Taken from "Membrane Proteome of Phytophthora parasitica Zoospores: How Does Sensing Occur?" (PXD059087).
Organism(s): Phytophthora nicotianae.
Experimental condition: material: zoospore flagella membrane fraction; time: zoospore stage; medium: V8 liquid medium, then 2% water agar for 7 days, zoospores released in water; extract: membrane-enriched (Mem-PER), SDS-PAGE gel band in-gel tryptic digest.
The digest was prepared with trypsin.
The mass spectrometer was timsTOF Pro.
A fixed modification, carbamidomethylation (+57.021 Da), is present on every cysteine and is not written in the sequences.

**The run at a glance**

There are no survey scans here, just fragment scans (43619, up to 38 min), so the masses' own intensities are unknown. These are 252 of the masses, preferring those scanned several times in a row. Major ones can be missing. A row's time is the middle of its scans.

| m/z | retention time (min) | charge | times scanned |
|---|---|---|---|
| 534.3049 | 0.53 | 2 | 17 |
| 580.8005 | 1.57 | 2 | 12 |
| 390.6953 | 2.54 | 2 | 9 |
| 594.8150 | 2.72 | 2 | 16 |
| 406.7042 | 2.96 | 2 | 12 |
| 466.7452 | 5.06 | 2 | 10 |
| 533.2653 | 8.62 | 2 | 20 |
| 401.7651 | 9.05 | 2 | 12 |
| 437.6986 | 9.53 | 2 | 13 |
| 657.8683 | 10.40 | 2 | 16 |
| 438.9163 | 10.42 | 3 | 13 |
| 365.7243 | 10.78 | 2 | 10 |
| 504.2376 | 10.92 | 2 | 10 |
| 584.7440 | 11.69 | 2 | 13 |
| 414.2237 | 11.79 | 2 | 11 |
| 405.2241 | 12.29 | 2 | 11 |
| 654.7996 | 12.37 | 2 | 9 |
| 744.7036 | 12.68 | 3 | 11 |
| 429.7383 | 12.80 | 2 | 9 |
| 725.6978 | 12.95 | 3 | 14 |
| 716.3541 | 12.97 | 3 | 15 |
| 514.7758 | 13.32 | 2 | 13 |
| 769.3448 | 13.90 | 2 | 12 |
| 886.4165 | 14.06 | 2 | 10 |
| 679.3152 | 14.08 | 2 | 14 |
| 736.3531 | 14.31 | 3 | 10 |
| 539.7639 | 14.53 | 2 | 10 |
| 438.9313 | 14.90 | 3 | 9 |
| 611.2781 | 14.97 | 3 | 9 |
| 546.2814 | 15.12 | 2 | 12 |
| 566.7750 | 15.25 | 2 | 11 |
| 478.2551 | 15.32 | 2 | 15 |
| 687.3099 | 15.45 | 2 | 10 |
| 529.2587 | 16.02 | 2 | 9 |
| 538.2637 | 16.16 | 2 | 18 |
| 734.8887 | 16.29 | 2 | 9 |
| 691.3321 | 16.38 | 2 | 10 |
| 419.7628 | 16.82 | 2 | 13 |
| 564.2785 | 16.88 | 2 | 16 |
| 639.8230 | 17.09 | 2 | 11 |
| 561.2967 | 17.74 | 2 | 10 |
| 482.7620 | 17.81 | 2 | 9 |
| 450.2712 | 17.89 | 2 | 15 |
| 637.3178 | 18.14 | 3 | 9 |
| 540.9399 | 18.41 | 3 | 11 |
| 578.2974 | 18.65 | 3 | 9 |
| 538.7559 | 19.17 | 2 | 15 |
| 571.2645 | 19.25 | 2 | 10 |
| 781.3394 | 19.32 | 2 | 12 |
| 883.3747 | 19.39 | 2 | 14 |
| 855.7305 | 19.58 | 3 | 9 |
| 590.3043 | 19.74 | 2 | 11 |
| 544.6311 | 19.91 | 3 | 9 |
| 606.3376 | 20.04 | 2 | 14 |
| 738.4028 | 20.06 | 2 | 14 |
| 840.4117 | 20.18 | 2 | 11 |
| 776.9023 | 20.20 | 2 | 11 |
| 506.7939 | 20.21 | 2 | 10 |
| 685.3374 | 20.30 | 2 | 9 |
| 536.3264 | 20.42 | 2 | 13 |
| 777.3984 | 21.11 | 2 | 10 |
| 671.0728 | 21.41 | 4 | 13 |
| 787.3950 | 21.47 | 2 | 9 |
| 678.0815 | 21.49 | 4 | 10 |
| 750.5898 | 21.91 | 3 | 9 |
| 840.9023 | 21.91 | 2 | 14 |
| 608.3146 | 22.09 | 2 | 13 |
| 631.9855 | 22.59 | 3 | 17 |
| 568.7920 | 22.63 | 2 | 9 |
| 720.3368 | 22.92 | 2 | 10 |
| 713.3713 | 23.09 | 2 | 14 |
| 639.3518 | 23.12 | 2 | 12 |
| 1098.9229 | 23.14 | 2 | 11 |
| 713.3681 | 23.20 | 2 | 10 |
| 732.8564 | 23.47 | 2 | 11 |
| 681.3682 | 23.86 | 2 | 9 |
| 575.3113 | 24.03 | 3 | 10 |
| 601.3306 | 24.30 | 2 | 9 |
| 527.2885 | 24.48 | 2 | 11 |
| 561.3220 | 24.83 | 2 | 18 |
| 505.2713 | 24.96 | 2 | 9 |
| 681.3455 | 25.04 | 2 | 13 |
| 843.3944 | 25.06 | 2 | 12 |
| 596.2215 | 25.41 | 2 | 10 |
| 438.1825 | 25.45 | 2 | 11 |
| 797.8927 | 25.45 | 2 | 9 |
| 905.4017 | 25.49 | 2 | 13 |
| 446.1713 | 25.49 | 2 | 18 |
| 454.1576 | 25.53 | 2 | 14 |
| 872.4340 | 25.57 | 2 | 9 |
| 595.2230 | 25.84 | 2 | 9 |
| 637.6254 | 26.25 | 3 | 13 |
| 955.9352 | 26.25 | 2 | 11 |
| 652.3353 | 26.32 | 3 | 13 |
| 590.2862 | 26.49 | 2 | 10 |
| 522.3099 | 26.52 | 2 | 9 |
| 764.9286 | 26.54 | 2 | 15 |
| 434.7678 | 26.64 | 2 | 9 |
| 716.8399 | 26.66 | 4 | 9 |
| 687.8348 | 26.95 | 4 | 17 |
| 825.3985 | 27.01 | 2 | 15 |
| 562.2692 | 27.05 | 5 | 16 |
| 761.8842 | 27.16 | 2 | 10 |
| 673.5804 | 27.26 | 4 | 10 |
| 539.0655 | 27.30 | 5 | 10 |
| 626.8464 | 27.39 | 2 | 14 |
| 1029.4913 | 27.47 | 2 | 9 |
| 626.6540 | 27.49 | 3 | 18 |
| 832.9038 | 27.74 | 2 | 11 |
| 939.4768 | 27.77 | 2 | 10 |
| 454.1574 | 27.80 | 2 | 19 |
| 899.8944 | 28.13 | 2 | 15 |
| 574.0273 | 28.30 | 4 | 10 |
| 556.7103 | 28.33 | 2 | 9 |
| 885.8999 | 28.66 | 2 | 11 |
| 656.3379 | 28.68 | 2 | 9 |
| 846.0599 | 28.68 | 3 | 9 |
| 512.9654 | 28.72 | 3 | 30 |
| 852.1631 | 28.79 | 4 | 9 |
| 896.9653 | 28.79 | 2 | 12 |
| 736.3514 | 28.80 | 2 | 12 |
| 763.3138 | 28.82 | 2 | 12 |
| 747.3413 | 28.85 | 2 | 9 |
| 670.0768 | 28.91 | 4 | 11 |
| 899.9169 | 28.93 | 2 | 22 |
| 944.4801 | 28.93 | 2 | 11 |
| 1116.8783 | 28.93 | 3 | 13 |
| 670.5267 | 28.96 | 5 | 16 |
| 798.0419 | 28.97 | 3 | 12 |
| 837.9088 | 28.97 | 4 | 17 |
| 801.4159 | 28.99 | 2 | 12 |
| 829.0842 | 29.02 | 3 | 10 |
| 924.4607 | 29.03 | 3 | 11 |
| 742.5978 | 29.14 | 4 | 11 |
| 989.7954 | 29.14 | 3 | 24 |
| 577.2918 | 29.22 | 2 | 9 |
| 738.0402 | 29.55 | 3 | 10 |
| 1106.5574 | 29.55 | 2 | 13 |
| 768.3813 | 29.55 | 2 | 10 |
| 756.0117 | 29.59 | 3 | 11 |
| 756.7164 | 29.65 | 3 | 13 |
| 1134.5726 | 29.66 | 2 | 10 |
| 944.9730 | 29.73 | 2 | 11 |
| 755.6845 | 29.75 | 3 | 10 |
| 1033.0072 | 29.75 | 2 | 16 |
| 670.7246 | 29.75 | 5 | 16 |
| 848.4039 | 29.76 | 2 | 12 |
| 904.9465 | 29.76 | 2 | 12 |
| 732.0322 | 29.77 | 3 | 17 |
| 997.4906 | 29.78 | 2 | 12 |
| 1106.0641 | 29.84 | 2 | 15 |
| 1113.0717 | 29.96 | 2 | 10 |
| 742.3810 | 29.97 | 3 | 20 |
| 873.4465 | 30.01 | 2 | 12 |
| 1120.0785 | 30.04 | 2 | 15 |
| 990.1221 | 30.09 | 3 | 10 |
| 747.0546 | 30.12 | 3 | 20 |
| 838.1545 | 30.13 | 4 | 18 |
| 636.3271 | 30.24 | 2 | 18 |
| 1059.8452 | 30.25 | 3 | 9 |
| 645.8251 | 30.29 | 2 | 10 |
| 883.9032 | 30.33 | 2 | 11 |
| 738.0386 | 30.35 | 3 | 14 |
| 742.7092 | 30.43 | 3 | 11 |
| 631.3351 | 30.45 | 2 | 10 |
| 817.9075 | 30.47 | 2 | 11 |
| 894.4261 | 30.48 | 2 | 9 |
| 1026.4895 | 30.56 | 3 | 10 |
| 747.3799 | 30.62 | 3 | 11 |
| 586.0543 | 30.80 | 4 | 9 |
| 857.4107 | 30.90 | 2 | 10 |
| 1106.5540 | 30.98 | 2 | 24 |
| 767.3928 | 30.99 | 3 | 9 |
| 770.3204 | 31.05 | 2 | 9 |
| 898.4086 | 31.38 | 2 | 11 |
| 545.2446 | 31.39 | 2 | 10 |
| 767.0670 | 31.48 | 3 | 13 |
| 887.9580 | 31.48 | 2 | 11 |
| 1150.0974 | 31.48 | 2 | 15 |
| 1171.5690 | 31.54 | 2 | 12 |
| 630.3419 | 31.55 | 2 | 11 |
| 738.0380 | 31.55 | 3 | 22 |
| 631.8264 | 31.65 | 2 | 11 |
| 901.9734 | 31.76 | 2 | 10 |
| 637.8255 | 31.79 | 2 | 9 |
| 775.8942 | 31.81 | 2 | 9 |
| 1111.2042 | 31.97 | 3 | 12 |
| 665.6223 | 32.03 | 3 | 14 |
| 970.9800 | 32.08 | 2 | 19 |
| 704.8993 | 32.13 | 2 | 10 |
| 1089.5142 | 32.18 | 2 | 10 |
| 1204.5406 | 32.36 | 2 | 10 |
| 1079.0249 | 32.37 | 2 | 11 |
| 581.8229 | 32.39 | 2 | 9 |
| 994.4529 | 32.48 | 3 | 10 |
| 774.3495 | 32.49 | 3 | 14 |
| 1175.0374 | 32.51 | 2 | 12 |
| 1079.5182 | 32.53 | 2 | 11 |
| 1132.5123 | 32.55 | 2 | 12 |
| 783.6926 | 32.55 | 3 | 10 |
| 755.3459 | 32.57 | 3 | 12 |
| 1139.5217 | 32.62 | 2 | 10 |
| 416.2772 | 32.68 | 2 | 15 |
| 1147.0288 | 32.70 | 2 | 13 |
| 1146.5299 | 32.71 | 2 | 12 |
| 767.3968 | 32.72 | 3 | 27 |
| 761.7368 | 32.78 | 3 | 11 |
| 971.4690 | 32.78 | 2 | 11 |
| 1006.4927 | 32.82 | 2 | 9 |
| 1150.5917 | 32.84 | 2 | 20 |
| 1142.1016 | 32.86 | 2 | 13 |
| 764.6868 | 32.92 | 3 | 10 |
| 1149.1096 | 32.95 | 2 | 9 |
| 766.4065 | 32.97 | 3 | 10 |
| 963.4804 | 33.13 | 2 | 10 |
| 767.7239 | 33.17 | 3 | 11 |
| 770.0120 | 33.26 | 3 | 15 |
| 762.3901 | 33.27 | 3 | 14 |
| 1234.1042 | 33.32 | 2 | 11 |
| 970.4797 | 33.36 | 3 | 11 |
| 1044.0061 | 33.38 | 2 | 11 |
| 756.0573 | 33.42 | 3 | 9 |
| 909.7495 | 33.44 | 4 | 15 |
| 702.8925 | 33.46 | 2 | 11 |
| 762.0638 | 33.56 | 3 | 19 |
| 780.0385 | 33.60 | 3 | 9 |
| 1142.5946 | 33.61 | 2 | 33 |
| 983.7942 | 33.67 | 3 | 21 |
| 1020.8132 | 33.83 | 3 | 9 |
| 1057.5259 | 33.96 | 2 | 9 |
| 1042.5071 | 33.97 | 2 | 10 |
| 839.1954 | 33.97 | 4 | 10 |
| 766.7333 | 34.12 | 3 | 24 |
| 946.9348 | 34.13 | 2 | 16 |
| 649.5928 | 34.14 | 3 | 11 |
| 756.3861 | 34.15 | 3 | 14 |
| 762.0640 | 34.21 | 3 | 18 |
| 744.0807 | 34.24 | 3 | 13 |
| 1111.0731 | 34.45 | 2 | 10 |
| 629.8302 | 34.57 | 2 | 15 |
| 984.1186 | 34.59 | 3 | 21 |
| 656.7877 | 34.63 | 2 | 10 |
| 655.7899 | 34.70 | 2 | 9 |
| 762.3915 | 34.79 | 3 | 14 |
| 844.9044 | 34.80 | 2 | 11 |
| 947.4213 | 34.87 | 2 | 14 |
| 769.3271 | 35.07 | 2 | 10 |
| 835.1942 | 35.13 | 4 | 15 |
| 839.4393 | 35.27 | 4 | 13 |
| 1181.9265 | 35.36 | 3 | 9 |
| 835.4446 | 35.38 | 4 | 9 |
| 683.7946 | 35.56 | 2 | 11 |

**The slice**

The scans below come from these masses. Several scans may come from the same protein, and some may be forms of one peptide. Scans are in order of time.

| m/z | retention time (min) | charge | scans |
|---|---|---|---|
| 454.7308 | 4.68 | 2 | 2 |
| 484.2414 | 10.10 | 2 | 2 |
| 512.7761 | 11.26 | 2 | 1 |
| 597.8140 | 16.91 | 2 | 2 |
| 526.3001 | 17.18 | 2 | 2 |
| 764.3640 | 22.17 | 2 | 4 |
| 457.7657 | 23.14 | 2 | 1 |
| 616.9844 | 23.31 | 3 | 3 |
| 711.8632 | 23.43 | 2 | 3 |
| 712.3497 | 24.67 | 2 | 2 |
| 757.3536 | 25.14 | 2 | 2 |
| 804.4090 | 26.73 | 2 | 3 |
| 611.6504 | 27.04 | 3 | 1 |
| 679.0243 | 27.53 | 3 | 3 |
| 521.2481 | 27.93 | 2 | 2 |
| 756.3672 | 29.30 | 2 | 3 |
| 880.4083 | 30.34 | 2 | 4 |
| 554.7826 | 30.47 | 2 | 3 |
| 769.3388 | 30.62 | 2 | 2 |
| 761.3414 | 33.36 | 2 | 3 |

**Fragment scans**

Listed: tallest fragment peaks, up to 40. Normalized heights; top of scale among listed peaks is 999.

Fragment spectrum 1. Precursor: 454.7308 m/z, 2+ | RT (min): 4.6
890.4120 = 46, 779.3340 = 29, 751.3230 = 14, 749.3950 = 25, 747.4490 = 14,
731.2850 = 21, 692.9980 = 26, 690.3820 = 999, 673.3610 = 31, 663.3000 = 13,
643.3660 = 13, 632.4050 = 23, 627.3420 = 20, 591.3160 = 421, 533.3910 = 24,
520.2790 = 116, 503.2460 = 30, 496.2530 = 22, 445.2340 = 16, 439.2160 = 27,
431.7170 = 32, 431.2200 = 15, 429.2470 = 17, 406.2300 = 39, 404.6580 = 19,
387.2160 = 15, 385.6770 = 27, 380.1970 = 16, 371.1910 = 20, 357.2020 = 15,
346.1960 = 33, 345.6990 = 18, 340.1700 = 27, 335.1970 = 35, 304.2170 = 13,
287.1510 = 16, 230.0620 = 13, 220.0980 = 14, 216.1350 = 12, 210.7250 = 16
ID: SMVANATSK (prob. 99%)
Protein: ATP synthase subunit b (L914_21235, W2JYB7)
What each peak is:
y3	335.1970
y4	406.2300
y5	520.2790
y6	591.3160
y7	690.3820
y7++	345.6990
y2-H2O	216.1350
y5-NH3	503.2460
y6-H2O++	287.1510
y7-NH3	673.3610

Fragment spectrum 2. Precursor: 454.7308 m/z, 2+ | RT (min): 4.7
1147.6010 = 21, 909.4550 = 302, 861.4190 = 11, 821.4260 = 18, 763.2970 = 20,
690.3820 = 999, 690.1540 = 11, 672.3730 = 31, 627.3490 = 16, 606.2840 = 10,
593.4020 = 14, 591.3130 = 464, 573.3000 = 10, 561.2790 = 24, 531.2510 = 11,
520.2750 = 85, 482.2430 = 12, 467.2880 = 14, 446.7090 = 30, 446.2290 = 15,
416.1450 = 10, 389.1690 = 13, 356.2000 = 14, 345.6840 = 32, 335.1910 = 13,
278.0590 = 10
Same precursor as scan 1 and at about the same time. The peaks in common include that scan's y3, y5, y6 and y7.
ID: SMVANATSK (prob. 99%)
Protein: ATP synthase subunit b (L914_21235, W2JYB7)
What each peak is:
y3	335.1910
y5	520.2750
y6	591.3130
y7	690.3820
y8	821.4260
y6-H2O	573.3000
y7-H2O	672.3730

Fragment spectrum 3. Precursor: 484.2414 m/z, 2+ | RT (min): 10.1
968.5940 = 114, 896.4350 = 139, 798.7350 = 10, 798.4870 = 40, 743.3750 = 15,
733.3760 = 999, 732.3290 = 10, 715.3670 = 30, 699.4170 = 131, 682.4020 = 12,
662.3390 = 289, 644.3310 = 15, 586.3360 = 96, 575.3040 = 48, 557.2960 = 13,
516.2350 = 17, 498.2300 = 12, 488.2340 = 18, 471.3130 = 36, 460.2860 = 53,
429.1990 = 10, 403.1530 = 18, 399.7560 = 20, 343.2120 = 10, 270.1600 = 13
ID: AYASDLEAK (prob. 99%)
Protein: ATP synthase subunit b (L914_21235, W2JYB7)
What each peak is:
y5	575.3040
y6	662.3390
y7	733.3760
y8	896.4350
y5-H2O	557.2960
y6-H2O	644.3310
y7-H2O	715.3670
b7-H2O	732.3290
int(DLEA)	429.1990

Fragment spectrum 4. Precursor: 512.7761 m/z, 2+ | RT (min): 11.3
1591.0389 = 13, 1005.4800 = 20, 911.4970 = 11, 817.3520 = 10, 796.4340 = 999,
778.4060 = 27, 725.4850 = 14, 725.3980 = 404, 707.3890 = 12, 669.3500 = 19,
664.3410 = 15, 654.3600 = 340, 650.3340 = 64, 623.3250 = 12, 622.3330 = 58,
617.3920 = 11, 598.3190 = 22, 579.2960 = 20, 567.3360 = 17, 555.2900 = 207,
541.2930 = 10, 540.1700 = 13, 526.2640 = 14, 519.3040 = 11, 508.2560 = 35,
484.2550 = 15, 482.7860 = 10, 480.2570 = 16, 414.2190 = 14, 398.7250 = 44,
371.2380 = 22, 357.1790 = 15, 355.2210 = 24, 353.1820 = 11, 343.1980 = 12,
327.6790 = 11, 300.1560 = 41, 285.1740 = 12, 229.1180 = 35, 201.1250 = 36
ID: DIAAVAEAHK (prob. 99%)
Protein: ATP synthase subunit b (L914_21235, W2JYB7)
What each peak is:
y4	484.2550
y5	555.2900
y6	654.3600
y6++	327.6790
y7	725.3980
y8	796.4340
y8++	398.7250
b2	229.1180
b3	300.1560
b6	541.2930
y7-H2O	707.3890
y8-H2O	778.4060
b4-H2O	353.1820
a2	201.1250

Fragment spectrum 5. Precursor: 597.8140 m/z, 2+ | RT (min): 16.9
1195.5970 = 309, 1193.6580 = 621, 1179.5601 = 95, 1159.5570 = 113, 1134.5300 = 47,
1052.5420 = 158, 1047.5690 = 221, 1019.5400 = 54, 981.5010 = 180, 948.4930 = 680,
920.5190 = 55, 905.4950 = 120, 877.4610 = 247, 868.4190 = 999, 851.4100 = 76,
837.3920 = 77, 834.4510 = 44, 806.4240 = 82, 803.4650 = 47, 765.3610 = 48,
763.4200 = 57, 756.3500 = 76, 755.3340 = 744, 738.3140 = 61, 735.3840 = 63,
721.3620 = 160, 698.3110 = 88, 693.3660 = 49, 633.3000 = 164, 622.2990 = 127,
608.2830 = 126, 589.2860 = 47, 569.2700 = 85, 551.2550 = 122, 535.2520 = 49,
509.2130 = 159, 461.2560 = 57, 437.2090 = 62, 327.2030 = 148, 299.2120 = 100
ID: AAAILGEHNAVE (prob. 99%)
Protein: ATP synthase subunit b (L914_21235, W2JYB7)
What each peak is:
y5	569.2700
y6	698.3110
y7	755.3340
y8	868.4190
y9	981.5010
y10	1052.5420
b4	327.2030
b8	763.4200
b9	877.4610
b10	948.4930
b11	1047.5690
y5-H2O	551.2550
y7-NH3	738.3140

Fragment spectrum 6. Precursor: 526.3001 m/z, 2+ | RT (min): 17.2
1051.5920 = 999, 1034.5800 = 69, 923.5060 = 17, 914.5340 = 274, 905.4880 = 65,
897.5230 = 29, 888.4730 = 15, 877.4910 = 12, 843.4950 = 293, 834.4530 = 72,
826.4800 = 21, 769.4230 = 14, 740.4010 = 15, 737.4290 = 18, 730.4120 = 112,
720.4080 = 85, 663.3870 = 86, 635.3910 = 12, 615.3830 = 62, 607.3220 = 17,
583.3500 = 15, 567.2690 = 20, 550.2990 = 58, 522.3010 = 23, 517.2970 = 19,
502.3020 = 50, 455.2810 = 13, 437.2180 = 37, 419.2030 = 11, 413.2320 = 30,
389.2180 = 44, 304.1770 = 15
ID: HALDILGNAK (prob. 99%)
Protein: ATP synthase subunit b (L914_21235, W2JYB7)
What each peak is:
y4	389.2180
y5	502.3020
y6	615.3830
y7	730.4120
y8	843.4950
y9	914.5340
b4	437.2180
b5	550.2990
b6	663.3870
b7	720.4080
b8	834.4530
b9	905.4880
y8-NH3	826.4800
b3-H2O	304.1770
b4-H2O	419.2030
b9-NH3	888.4730
a6	635.3910
a9	877.4910
p-H2O++	517.2970
p	1051.5920

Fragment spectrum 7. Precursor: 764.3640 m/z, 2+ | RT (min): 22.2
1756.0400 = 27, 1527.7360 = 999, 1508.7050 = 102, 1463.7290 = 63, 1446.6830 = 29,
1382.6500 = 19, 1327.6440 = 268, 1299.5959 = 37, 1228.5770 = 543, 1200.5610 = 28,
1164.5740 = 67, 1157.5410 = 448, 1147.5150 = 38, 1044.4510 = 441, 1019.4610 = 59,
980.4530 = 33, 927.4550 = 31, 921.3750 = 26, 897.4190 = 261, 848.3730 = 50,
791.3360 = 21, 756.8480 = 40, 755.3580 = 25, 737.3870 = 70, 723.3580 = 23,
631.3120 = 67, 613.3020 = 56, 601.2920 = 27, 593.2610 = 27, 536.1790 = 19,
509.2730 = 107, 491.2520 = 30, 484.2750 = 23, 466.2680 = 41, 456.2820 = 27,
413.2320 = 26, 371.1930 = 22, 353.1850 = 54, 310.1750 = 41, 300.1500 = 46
ID: EAVALM(ox)CEVQAYK (prob. 99%)
Protein: ATP synthase subunit b (L914_21235, W2JYB7)
What each peak is:
y2	310.1750
y4	509.2730
y6	737.3870
y7	897.4190
y8	1044.4510
y9	1157.5410
y10	1228.5770
y11	1327.6440
b3	300.1500
b4	371.1930
b5	484.2750
b6	631.3120
b7	791.3360
b9	1019.4610
b10	1147.5150
y8-CH4SO	980.4530
y10-CH4SO	1164.5740
b4-H2O	353.1850
b5-H2O	466.2680
b6-H2O	613.3020
b11-H2O	1200.5610
a5	456.2820
p-H2O++	755.3580

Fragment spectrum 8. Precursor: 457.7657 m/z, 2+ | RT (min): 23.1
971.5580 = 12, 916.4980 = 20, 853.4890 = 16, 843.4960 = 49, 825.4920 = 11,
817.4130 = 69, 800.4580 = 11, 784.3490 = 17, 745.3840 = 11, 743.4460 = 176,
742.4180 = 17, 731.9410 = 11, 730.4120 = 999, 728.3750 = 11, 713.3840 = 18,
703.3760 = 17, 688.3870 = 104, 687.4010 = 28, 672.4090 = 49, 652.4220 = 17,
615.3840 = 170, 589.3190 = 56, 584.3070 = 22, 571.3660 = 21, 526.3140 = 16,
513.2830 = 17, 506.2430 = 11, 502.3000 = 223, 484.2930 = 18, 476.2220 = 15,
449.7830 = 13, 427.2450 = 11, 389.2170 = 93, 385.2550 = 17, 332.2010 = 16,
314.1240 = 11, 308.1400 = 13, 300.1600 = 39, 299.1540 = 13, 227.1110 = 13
Compared with scan 6, this peptide measures about 137.07 Da lighter. Recurring here: scan 6's y4, y5, y6, y7 and y8.
ID: ALDILGNAK (prob. 90%)
Protein: ATP synthase subunit b (L914_21235, W2JYB7)
What each peak is:
y4	389.2170
y5	502.3000
y6	615.3840
y7	730.4120
y8	843.4960
b3	300.1600
y7-NH3	713.3840
y8-H2O	825.4920

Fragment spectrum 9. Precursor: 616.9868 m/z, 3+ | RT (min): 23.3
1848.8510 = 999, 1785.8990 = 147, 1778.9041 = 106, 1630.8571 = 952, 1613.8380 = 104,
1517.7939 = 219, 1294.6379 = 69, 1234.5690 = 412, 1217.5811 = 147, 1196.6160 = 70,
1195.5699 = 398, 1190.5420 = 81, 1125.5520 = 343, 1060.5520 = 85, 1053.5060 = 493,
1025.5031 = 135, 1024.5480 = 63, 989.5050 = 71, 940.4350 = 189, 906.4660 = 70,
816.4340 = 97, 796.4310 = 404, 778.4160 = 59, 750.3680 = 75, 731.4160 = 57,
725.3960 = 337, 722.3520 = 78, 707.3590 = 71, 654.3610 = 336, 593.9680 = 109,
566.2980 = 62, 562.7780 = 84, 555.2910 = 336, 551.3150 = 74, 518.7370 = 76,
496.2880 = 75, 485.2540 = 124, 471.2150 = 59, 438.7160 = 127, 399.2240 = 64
Relative to scan 4, this peptide measures about 824.40 Da heavier. Recurring here: scan 4's y5, y6, y7 and y8. Shifted by that mass: scan 4's b2 to 1053.5060 (b9 here).
ID: AM(ox)LNIHEDIAAVAEAHK (prob. 99%)
Protein: ATP synthase subunit b (L914_21235, W2JYB7)
What each peak is:
y5	555.2910
y6	654.3610
y7	725.3960
y8	796.4310
y10	1024.5480
y14	1517.7939
y15	1630.8571
b8	940.4350
b9	1053.5060
b10++	562.7780
b11	1195.5699
b12	1294.6379
y8-H2O	778.4160
y15-NH3	1613.8380
b9-CH4SO	989.5050
b9-NH3++	518.7370
b10-CH4SO	1060.5520

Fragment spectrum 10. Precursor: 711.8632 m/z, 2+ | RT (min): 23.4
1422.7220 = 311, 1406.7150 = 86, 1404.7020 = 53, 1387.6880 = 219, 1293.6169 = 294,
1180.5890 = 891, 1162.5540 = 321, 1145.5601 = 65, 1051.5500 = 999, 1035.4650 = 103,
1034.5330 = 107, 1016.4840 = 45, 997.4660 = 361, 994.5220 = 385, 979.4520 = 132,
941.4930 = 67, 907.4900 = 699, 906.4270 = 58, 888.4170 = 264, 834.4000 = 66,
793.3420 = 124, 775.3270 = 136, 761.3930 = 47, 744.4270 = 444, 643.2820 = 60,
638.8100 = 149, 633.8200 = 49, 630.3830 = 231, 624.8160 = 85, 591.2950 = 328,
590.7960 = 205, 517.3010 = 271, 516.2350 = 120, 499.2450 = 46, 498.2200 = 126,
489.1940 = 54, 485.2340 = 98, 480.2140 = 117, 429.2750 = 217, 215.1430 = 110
ID: EIEGSYNLELQK (prob. 99%)
Protein: ATP synthase subunit b (L914_21235, W2JYB7)
What each peak is:
y4	517.3010
y5	630.3830
y6	744.4270
y7	907.4900
y8	994.5220
y9	1051.5500
y10	1180.5890
y10++	590.7960
b5	516.2350
b7	793.3420
b8	906.4270
b9	1035.4650
y9-NH3	1034.5330
b5-H2O	498.2200
b7-H2O	775.3270
b8-H2O	888.4170
a2	215.1430
p	1422.7220

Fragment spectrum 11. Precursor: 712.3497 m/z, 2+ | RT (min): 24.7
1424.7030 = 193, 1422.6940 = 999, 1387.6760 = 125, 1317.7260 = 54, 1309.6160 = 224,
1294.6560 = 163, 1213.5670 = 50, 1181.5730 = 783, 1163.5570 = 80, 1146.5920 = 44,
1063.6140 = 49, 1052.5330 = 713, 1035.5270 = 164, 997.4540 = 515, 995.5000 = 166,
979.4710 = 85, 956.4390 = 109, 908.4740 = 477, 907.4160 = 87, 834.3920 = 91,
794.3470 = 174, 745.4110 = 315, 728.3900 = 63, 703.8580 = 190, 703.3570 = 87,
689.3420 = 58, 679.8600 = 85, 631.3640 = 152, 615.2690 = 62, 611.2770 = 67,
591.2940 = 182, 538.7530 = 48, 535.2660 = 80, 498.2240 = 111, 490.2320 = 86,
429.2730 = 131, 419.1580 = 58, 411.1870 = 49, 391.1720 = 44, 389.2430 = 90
Against scan 10, this peptide measures about 0.97 Da heavier. Shifted by that mass: scan 10's y5 to 631.3640, y6 to 745.4110, y7 to 908.4740, y8 to 995.5000, y9 to 1052.5330.
ID: EIEGSYNLELQ(deam)K (prob. 95%)
Protein: ATP synthase subunit b (L914_21235, W2JYB7)
What each peak is:
y3	389.2430
y5	631.3640
y6	745.4110
y7	908.4740
y8	995.5000
y9	1052.5330
y10	1181.5730
y10++	591.2940
y11	1294.6560
y6-NH3	728.3900
y10-H2O	1163.5570
b4-H2O	411.1870
b5-H2O	498.2240
p-H2O++	703.3570

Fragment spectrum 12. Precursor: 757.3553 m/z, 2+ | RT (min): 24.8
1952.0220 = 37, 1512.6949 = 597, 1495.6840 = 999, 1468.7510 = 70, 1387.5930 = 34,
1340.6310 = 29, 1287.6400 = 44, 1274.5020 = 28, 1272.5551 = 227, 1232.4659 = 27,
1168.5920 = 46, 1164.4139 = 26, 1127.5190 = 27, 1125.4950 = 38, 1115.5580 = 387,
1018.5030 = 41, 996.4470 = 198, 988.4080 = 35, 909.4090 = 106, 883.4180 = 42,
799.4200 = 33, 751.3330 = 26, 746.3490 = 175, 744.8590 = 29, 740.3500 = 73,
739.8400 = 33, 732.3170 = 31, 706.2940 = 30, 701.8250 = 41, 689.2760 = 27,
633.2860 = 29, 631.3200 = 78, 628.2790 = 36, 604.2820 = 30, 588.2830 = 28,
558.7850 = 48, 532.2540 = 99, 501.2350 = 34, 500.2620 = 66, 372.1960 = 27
ID: QLFESYDVDGQGR (prob. 99%)
Protein: Uncharacterized protein (AM587_10004999, A0A0W8DXL7)
What each peak is:
y5	532.2540
y6	631.3200
y7	746.3490
y8	909.4090
y9	996.4470
y10	1125.4950
y11	1272.5551
y11-NH3++	628.2790
b3-NH3	372.1960
b4-H2O	500.2620
b4-NH3	501.2350
b5-NH3	588.2830
b6-NH3	751.3330

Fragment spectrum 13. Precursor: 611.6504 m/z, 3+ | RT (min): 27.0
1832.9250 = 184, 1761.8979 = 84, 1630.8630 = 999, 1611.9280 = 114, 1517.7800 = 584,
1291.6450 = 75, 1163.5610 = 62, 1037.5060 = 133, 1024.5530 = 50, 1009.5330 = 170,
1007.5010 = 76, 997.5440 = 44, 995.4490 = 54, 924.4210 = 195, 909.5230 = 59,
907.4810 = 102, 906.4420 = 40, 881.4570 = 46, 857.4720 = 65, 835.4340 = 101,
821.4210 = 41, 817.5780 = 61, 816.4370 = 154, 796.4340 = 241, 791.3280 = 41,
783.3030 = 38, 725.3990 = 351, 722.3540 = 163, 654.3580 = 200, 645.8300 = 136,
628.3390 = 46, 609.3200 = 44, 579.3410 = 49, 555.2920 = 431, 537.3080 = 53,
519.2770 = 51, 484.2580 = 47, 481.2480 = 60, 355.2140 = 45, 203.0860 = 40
Against scan 9, the neutral mass is about 16.01 Da lighter. The peaks in common include scan 9's y5, y6, y7, y8, y10, y14 and y15. Shifted by that mass: that scan's b8 to 924.4210, b9 to 1037.5060.
ID: AMLNIHEDIAAVAEAHK (prob. 99%)
Protein: ATP synthase subunit b (L914_21235, W2JYB7)
What each peak is:
y3	355.2140
y4	484.2580
y5	555.2920
y6	654.3580
y7	725.3990
y8	796.4340
y9	909.5230
y10	1024.5530
y12++	645.8300
y14	1517.7800
y15	1630.8630
y16	1761.8979
y16++	881.4570
b2	203.0860
b8	924.4210
b9	1037.5060

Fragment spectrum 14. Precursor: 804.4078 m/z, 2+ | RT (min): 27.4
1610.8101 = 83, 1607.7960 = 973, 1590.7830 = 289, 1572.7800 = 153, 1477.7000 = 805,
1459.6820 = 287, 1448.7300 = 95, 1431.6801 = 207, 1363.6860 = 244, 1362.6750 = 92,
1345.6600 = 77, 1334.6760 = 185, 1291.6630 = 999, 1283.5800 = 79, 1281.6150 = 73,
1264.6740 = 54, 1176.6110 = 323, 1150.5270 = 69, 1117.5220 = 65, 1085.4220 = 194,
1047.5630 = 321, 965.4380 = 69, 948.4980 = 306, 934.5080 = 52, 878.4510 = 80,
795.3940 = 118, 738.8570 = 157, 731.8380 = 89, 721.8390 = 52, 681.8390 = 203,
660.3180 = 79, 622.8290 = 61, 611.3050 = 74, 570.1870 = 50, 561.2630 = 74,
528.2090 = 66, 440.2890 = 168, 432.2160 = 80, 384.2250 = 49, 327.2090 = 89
Relative to scan 5, this peptide measures about 413.19 Da heavier. Recurring here: that scan's b4, b10 and b11. Shifted by that mass: scan 5's b8 to 1176.6110 (b12 here), y8 to 1281.6150 (y12 here).
ID: AAAILGEHNAVEDANL (prob. 90%)
Protein: ATP synthase subunit b (L914_21235, W2JYB7)
What each peak is:
y4	432.2160
y5	561.2630
y6	660.3180
y12	1281.6150
b4	327.2090
b5	440.2890
b10	948.4980
b11	1047.5630
b12	1176.6110
b14	1362.6750
b14++	681.8390
b15++	738.8570
y9-NH3	965.4380
y11-H2O	1150.5270
y14-NH3	1448.7300
b14-NH3	1345.6600
b15-NH3	1459.6820
a14	1334.6760
p-H2O++	795.3940

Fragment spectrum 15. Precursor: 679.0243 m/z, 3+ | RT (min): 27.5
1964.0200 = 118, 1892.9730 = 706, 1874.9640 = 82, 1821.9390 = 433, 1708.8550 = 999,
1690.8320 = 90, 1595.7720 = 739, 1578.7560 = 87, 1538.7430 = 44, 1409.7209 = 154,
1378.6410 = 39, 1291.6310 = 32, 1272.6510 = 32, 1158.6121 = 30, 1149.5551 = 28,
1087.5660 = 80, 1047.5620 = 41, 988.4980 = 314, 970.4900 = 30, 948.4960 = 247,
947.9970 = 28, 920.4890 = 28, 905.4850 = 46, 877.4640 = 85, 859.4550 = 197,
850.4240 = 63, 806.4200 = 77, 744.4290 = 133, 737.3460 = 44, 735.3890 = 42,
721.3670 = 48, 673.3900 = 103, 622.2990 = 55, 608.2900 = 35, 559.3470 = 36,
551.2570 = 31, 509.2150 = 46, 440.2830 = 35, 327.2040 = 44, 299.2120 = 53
Against scan 14, the neutral mass is about 427.25 Da heavier. Shared peaks include that scan's b4, b10 and b11. Moved by the same mass: scan 14's y4 to 859.4550 (y8 here), y5 to 988.4980 (y9 here), y6 to 1087.5660 (y10 here), y12 to 1708.8550 (y16 here).
ID: AAAILGEHNAVEDANLDLAK (prob. 99%)
Protein: ATP synthase subunit b (L914_21235, W2JYB7)
What each peak is:
y5	559.3470
y6	673.3900
y7	744.4290
y8	859.4550
y9	988.4980
y10	1087.5660
y11	1158.6121
y12	1272.6510
y14	1538.7430
y15	1595.7720
y16	1708.8550
y17	1821.9390
y18	1892.9730
y19	1964.0200
b4	327.2040
b9	877.4640
b10	948.4960
b11	1047.5620
b13	1291.6310
y9-H2O	970.4900
y15-NH3	1578.7560
y16-H2O	1690.8320
y18-H2O	1874.9640

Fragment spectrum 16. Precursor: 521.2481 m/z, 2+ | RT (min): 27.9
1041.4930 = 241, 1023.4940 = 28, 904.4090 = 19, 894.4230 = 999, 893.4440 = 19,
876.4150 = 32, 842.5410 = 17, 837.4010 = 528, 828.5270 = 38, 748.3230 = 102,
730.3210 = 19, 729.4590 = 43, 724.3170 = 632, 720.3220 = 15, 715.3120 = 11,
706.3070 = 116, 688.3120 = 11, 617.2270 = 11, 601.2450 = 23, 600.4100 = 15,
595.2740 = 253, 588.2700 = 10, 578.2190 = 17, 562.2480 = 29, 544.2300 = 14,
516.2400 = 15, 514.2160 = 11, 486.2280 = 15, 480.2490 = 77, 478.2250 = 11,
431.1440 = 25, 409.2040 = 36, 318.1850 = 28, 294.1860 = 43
ID: FGLEDADFK (prob. 99%)
Protein: ATP synthase subunit b (L914_21235, W2JYB7)
What each peak is:
y2	294.1860
y3	409.2040
y4	480.2490
y5	595.2740
y6	724.3170
y7	837.4010
y8	894.4230
b3	318.1850
b5	562.2480
b7	748.3230
y6-H2O	706.3070
y8-H2O	876.4150
b5-H2O	544.2300
a7	720.3220
p	1041.4930
int(EDAD)	431.1440

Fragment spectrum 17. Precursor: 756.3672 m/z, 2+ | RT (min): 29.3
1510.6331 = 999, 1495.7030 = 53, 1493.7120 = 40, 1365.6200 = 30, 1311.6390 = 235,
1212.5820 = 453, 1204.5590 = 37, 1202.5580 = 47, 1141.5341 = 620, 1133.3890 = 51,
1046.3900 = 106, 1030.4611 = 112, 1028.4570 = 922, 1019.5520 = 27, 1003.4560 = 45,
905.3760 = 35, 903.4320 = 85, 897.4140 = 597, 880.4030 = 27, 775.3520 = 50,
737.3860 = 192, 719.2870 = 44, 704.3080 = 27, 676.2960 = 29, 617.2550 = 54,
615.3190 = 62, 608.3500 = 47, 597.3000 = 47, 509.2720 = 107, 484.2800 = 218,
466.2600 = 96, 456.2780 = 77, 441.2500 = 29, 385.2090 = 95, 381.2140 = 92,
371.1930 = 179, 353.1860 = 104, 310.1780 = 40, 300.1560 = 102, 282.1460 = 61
Relative to scan 7, the neutral mass is about 15.99 Da lighter. Recurring here: scan 7's b3, b4, b5, y2, y4, y6 and y7. Shifted by that mass: scan 7's b6 to 615.3190, b7 to 775.3520, b9 to 1003.4560, y8 to 1028.4570, y9 to 1141.5341.
ID: EAVALMCEVQAYK (prob. 99%)
Protein: ATP synthase subunit b (L914_21235, W2JYB7)
What each peak is:
y2	310.1780
y3	381.2140
y4	509.2720
y5	608.3500
y6	737.3860
y7	897.4140
y8	1028.4570
y9	1141.5341
y10	1212.5820
y11	1311.6390
b3	300.1560
b4	371.1930
b5	484.2800
b6	615.3190
b7	775.3520
b9	1003.4560
b11	1202.5580
b12	1365.6200
b3-H2O	282.1460
b4-H2O	353.1860
b5-H2O	466.2600
b6-H2O	597.3000

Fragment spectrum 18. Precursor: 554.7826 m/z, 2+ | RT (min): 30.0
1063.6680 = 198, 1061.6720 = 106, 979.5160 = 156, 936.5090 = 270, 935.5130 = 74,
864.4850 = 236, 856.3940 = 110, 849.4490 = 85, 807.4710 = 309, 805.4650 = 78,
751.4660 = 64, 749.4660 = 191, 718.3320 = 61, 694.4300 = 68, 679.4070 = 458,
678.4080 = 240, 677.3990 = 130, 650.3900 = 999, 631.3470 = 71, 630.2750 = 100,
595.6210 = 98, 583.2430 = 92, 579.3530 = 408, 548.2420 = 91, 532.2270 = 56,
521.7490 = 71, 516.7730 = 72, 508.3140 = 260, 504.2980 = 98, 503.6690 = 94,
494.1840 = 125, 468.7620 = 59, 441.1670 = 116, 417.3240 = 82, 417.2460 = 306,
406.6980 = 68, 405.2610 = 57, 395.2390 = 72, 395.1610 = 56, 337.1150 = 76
ID: EDDVAALFTK (prob. 99%)
Protein: ATP synthase subunit b (L914_21235, W2JYB7)
What each peak is:
y4	508.3140
y5	579.3530
y6	650.3900
y7	749.4660
y8	864.4850
y9	979.5160
b4-H2O	441.1670
b6-H2O	583.2430

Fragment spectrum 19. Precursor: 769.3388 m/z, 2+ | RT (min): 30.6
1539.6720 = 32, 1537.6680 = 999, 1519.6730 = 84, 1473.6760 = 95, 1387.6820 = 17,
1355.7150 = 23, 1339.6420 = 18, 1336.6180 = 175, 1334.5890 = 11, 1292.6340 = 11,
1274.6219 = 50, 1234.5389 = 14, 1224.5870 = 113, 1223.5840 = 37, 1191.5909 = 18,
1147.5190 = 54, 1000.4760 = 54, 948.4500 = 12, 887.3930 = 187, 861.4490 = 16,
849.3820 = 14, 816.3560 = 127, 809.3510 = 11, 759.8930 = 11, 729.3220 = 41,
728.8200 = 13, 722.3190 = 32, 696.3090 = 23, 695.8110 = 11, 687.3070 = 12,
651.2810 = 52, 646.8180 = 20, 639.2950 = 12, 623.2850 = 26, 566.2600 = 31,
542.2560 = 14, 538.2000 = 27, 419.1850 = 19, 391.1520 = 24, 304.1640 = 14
ID: FGGEM(ox)IASYFDER (prob. 99%)
Protein: ATP synthase subunit b (L914_21235, W2JYB7)
What each peak is:
y2	304.1640
y3	419.1850
y4	566.2600
y5	729.3220
y6	816.3560
y7	887.3930
y8	1000.4760
y9	1147.5190
y12++	695.8110
b5	538.2000
b6	651.2810
b7	722.3190
b8	809.3510
a6	623.2850
p	1537.6680

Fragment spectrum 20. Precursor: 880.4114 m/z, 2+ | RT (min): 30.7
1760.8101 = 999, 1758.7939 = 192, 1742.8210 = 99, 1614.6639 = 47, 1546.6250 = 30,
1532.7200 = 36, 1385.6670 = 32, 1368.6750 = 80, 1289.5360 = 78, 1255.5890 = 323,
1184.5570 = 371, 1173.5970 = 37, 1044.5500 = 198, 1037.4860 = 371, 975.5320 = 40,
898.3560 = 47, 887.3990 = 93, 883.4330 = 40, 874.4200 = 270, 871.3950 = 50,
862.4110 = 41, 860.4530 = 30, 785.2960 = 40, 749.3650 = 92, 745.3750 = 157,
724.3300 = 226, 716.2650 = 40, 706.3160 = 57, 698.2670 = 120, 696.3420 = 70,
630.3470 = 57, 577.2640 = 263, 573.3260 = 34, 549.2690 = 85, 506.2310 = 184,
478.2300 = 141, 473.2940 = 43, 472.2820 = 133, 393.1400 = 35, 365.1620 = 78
ID: unknown

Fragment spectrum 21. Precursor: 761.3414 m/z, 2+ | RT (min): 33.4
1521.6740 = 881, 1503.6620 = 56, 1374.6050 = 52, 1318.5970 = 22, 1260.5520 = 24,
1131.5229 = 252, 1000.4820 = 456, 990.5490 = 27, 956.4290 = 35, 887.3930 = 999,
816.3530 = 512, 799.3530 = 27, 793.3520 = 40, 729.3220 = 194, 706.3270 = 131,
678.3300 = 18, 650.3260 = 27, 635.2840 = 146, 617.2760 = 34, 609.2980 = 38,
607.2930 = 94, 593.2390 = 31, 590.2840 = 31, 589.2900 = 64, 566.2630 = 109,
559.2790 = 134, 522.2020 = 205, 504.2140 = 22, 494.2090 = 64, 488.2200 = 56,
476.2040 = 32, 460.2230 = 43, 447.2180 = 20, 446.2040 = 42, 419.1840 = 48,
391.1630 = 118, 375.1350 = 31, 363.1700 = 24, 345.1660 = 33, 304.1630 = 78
Relative to scan 19, this peptide measures about 15.99 Da lighter. Recurring here: scan 19's y2, y3, y4, y5, y6, y7 and y8. Shifted by that mass: that scan's b5 to 522.2020, b6 to 635.2840, b7 to 706.3270, b8 to 793.3520, y9 to 1131.5229.
ID: FGGEMIASYFDER (prob. 99%)
Protein: ATP synthase subunit b (L914_21235, W2JYB7)
What each peak is:
y2	304.1630
y3	419.1840
y4	566.2630
y5	729.3220
y6	816.3530
y7	887.3930
y8	1000.4820
y9	1131.5229
y10	1260.5520
y12	1374.6050
b4	391.1630
b5	522.2020
b6	635.2840
b7	706.3270
b8	793.3520
b9	956.4290
b6-H2O	617.2760
a4	363.1700
a5	494.2090
a6	607.2930
a7	678.3300
p	1521.6740
int(GGEM)	375.1350

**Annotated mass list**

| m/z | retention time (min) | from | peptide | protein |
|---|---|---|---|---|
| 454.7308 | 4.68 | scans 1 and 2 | SMVANATSK | ATP synthase subunit b (W2JYB7) |
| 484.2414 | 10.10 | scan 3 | AYASDLEAK | ATP synthase subunit b (W2JYB7) |
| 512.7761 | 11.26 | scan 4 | DIAAVAEAHK | ATP synthase subunit b (W2JYB7) |
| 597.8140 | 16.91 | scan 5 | AAAILGEHNAVE | ATP synthase subunit b (W2JYB7) |
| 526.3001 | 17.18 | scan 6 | HALDILGNAK | ATP synthase subunit b (W2JYB7) |
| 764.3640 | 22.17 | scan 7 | EAVALM(ox)CEVQAYK | ATP synthase subunit b (W2JYB7) |
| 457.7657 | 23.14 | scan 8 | ALDILGNAK | ATP synthase subunit b (W2JYB7) |
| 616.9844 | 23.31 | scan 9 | AM(ox)LNIHEDIAAVAEAHK | ATP synthase subunit b (W2JYB7) |
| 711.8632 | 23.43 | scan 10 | EIEGSYNLELQK | ATP synthase subunit b (W2JYB7) |
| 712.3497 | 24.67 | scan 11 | EIEGSYNLELQ(deam)K | ATP synthase subunit b (W2JYB7) |
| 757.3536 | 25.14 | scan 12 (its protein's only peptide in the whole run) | QLFESYDVDGQGR | Uncharacterized protein (A0A0W8DXL7) (rests on one peptide) |
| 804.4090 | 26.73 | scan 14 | AAAILGEHNAVEDANL | ATP synthase subunit b (W2JYB7) |
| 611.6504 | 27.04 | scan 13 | AMLNIHEDIAAVAEAHK | ATP synthase subunit b (W2JYB7) |
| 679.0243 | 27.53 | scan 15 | AAAILGEHNAVEDANLDLAK | ATP synthase subunit b (W2JYB7) |
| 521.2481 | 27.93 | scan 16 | FGLEDADFK | ATP synthase subunit b (W2JYB7) |
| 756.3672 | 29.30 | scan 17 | EAVALMCEVQAYK | ATP synthase subunit b (W2JYB7) |
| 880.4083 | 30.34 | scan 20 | not assigned | - |
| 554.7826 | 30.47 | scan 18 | EDDVAALFTK | ATP synthase subunit b (W2JYB7) |
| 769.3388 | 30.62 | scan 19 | FGGEM(ox)IASYFDER | ATP synthase subunit b (W2JYB7) |
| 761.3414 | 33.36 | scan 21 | FGGEMIASYFDER | ATP synthase subunit b (W2JYB7) |

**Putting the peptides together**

- Scans 1, 2, 3, 4, 5, 6, 7, 8, 9, 10, 11, 13, 14, 15, 16, 17, 18, 19 and 21: 14 peptides of ATP synthase subunit b (L914_21235, W2JYB7). These scans cover residues 102-134, 142-171, 189-209, 228-237, 243-252, 256-264 and 290-298 of its 308 residues.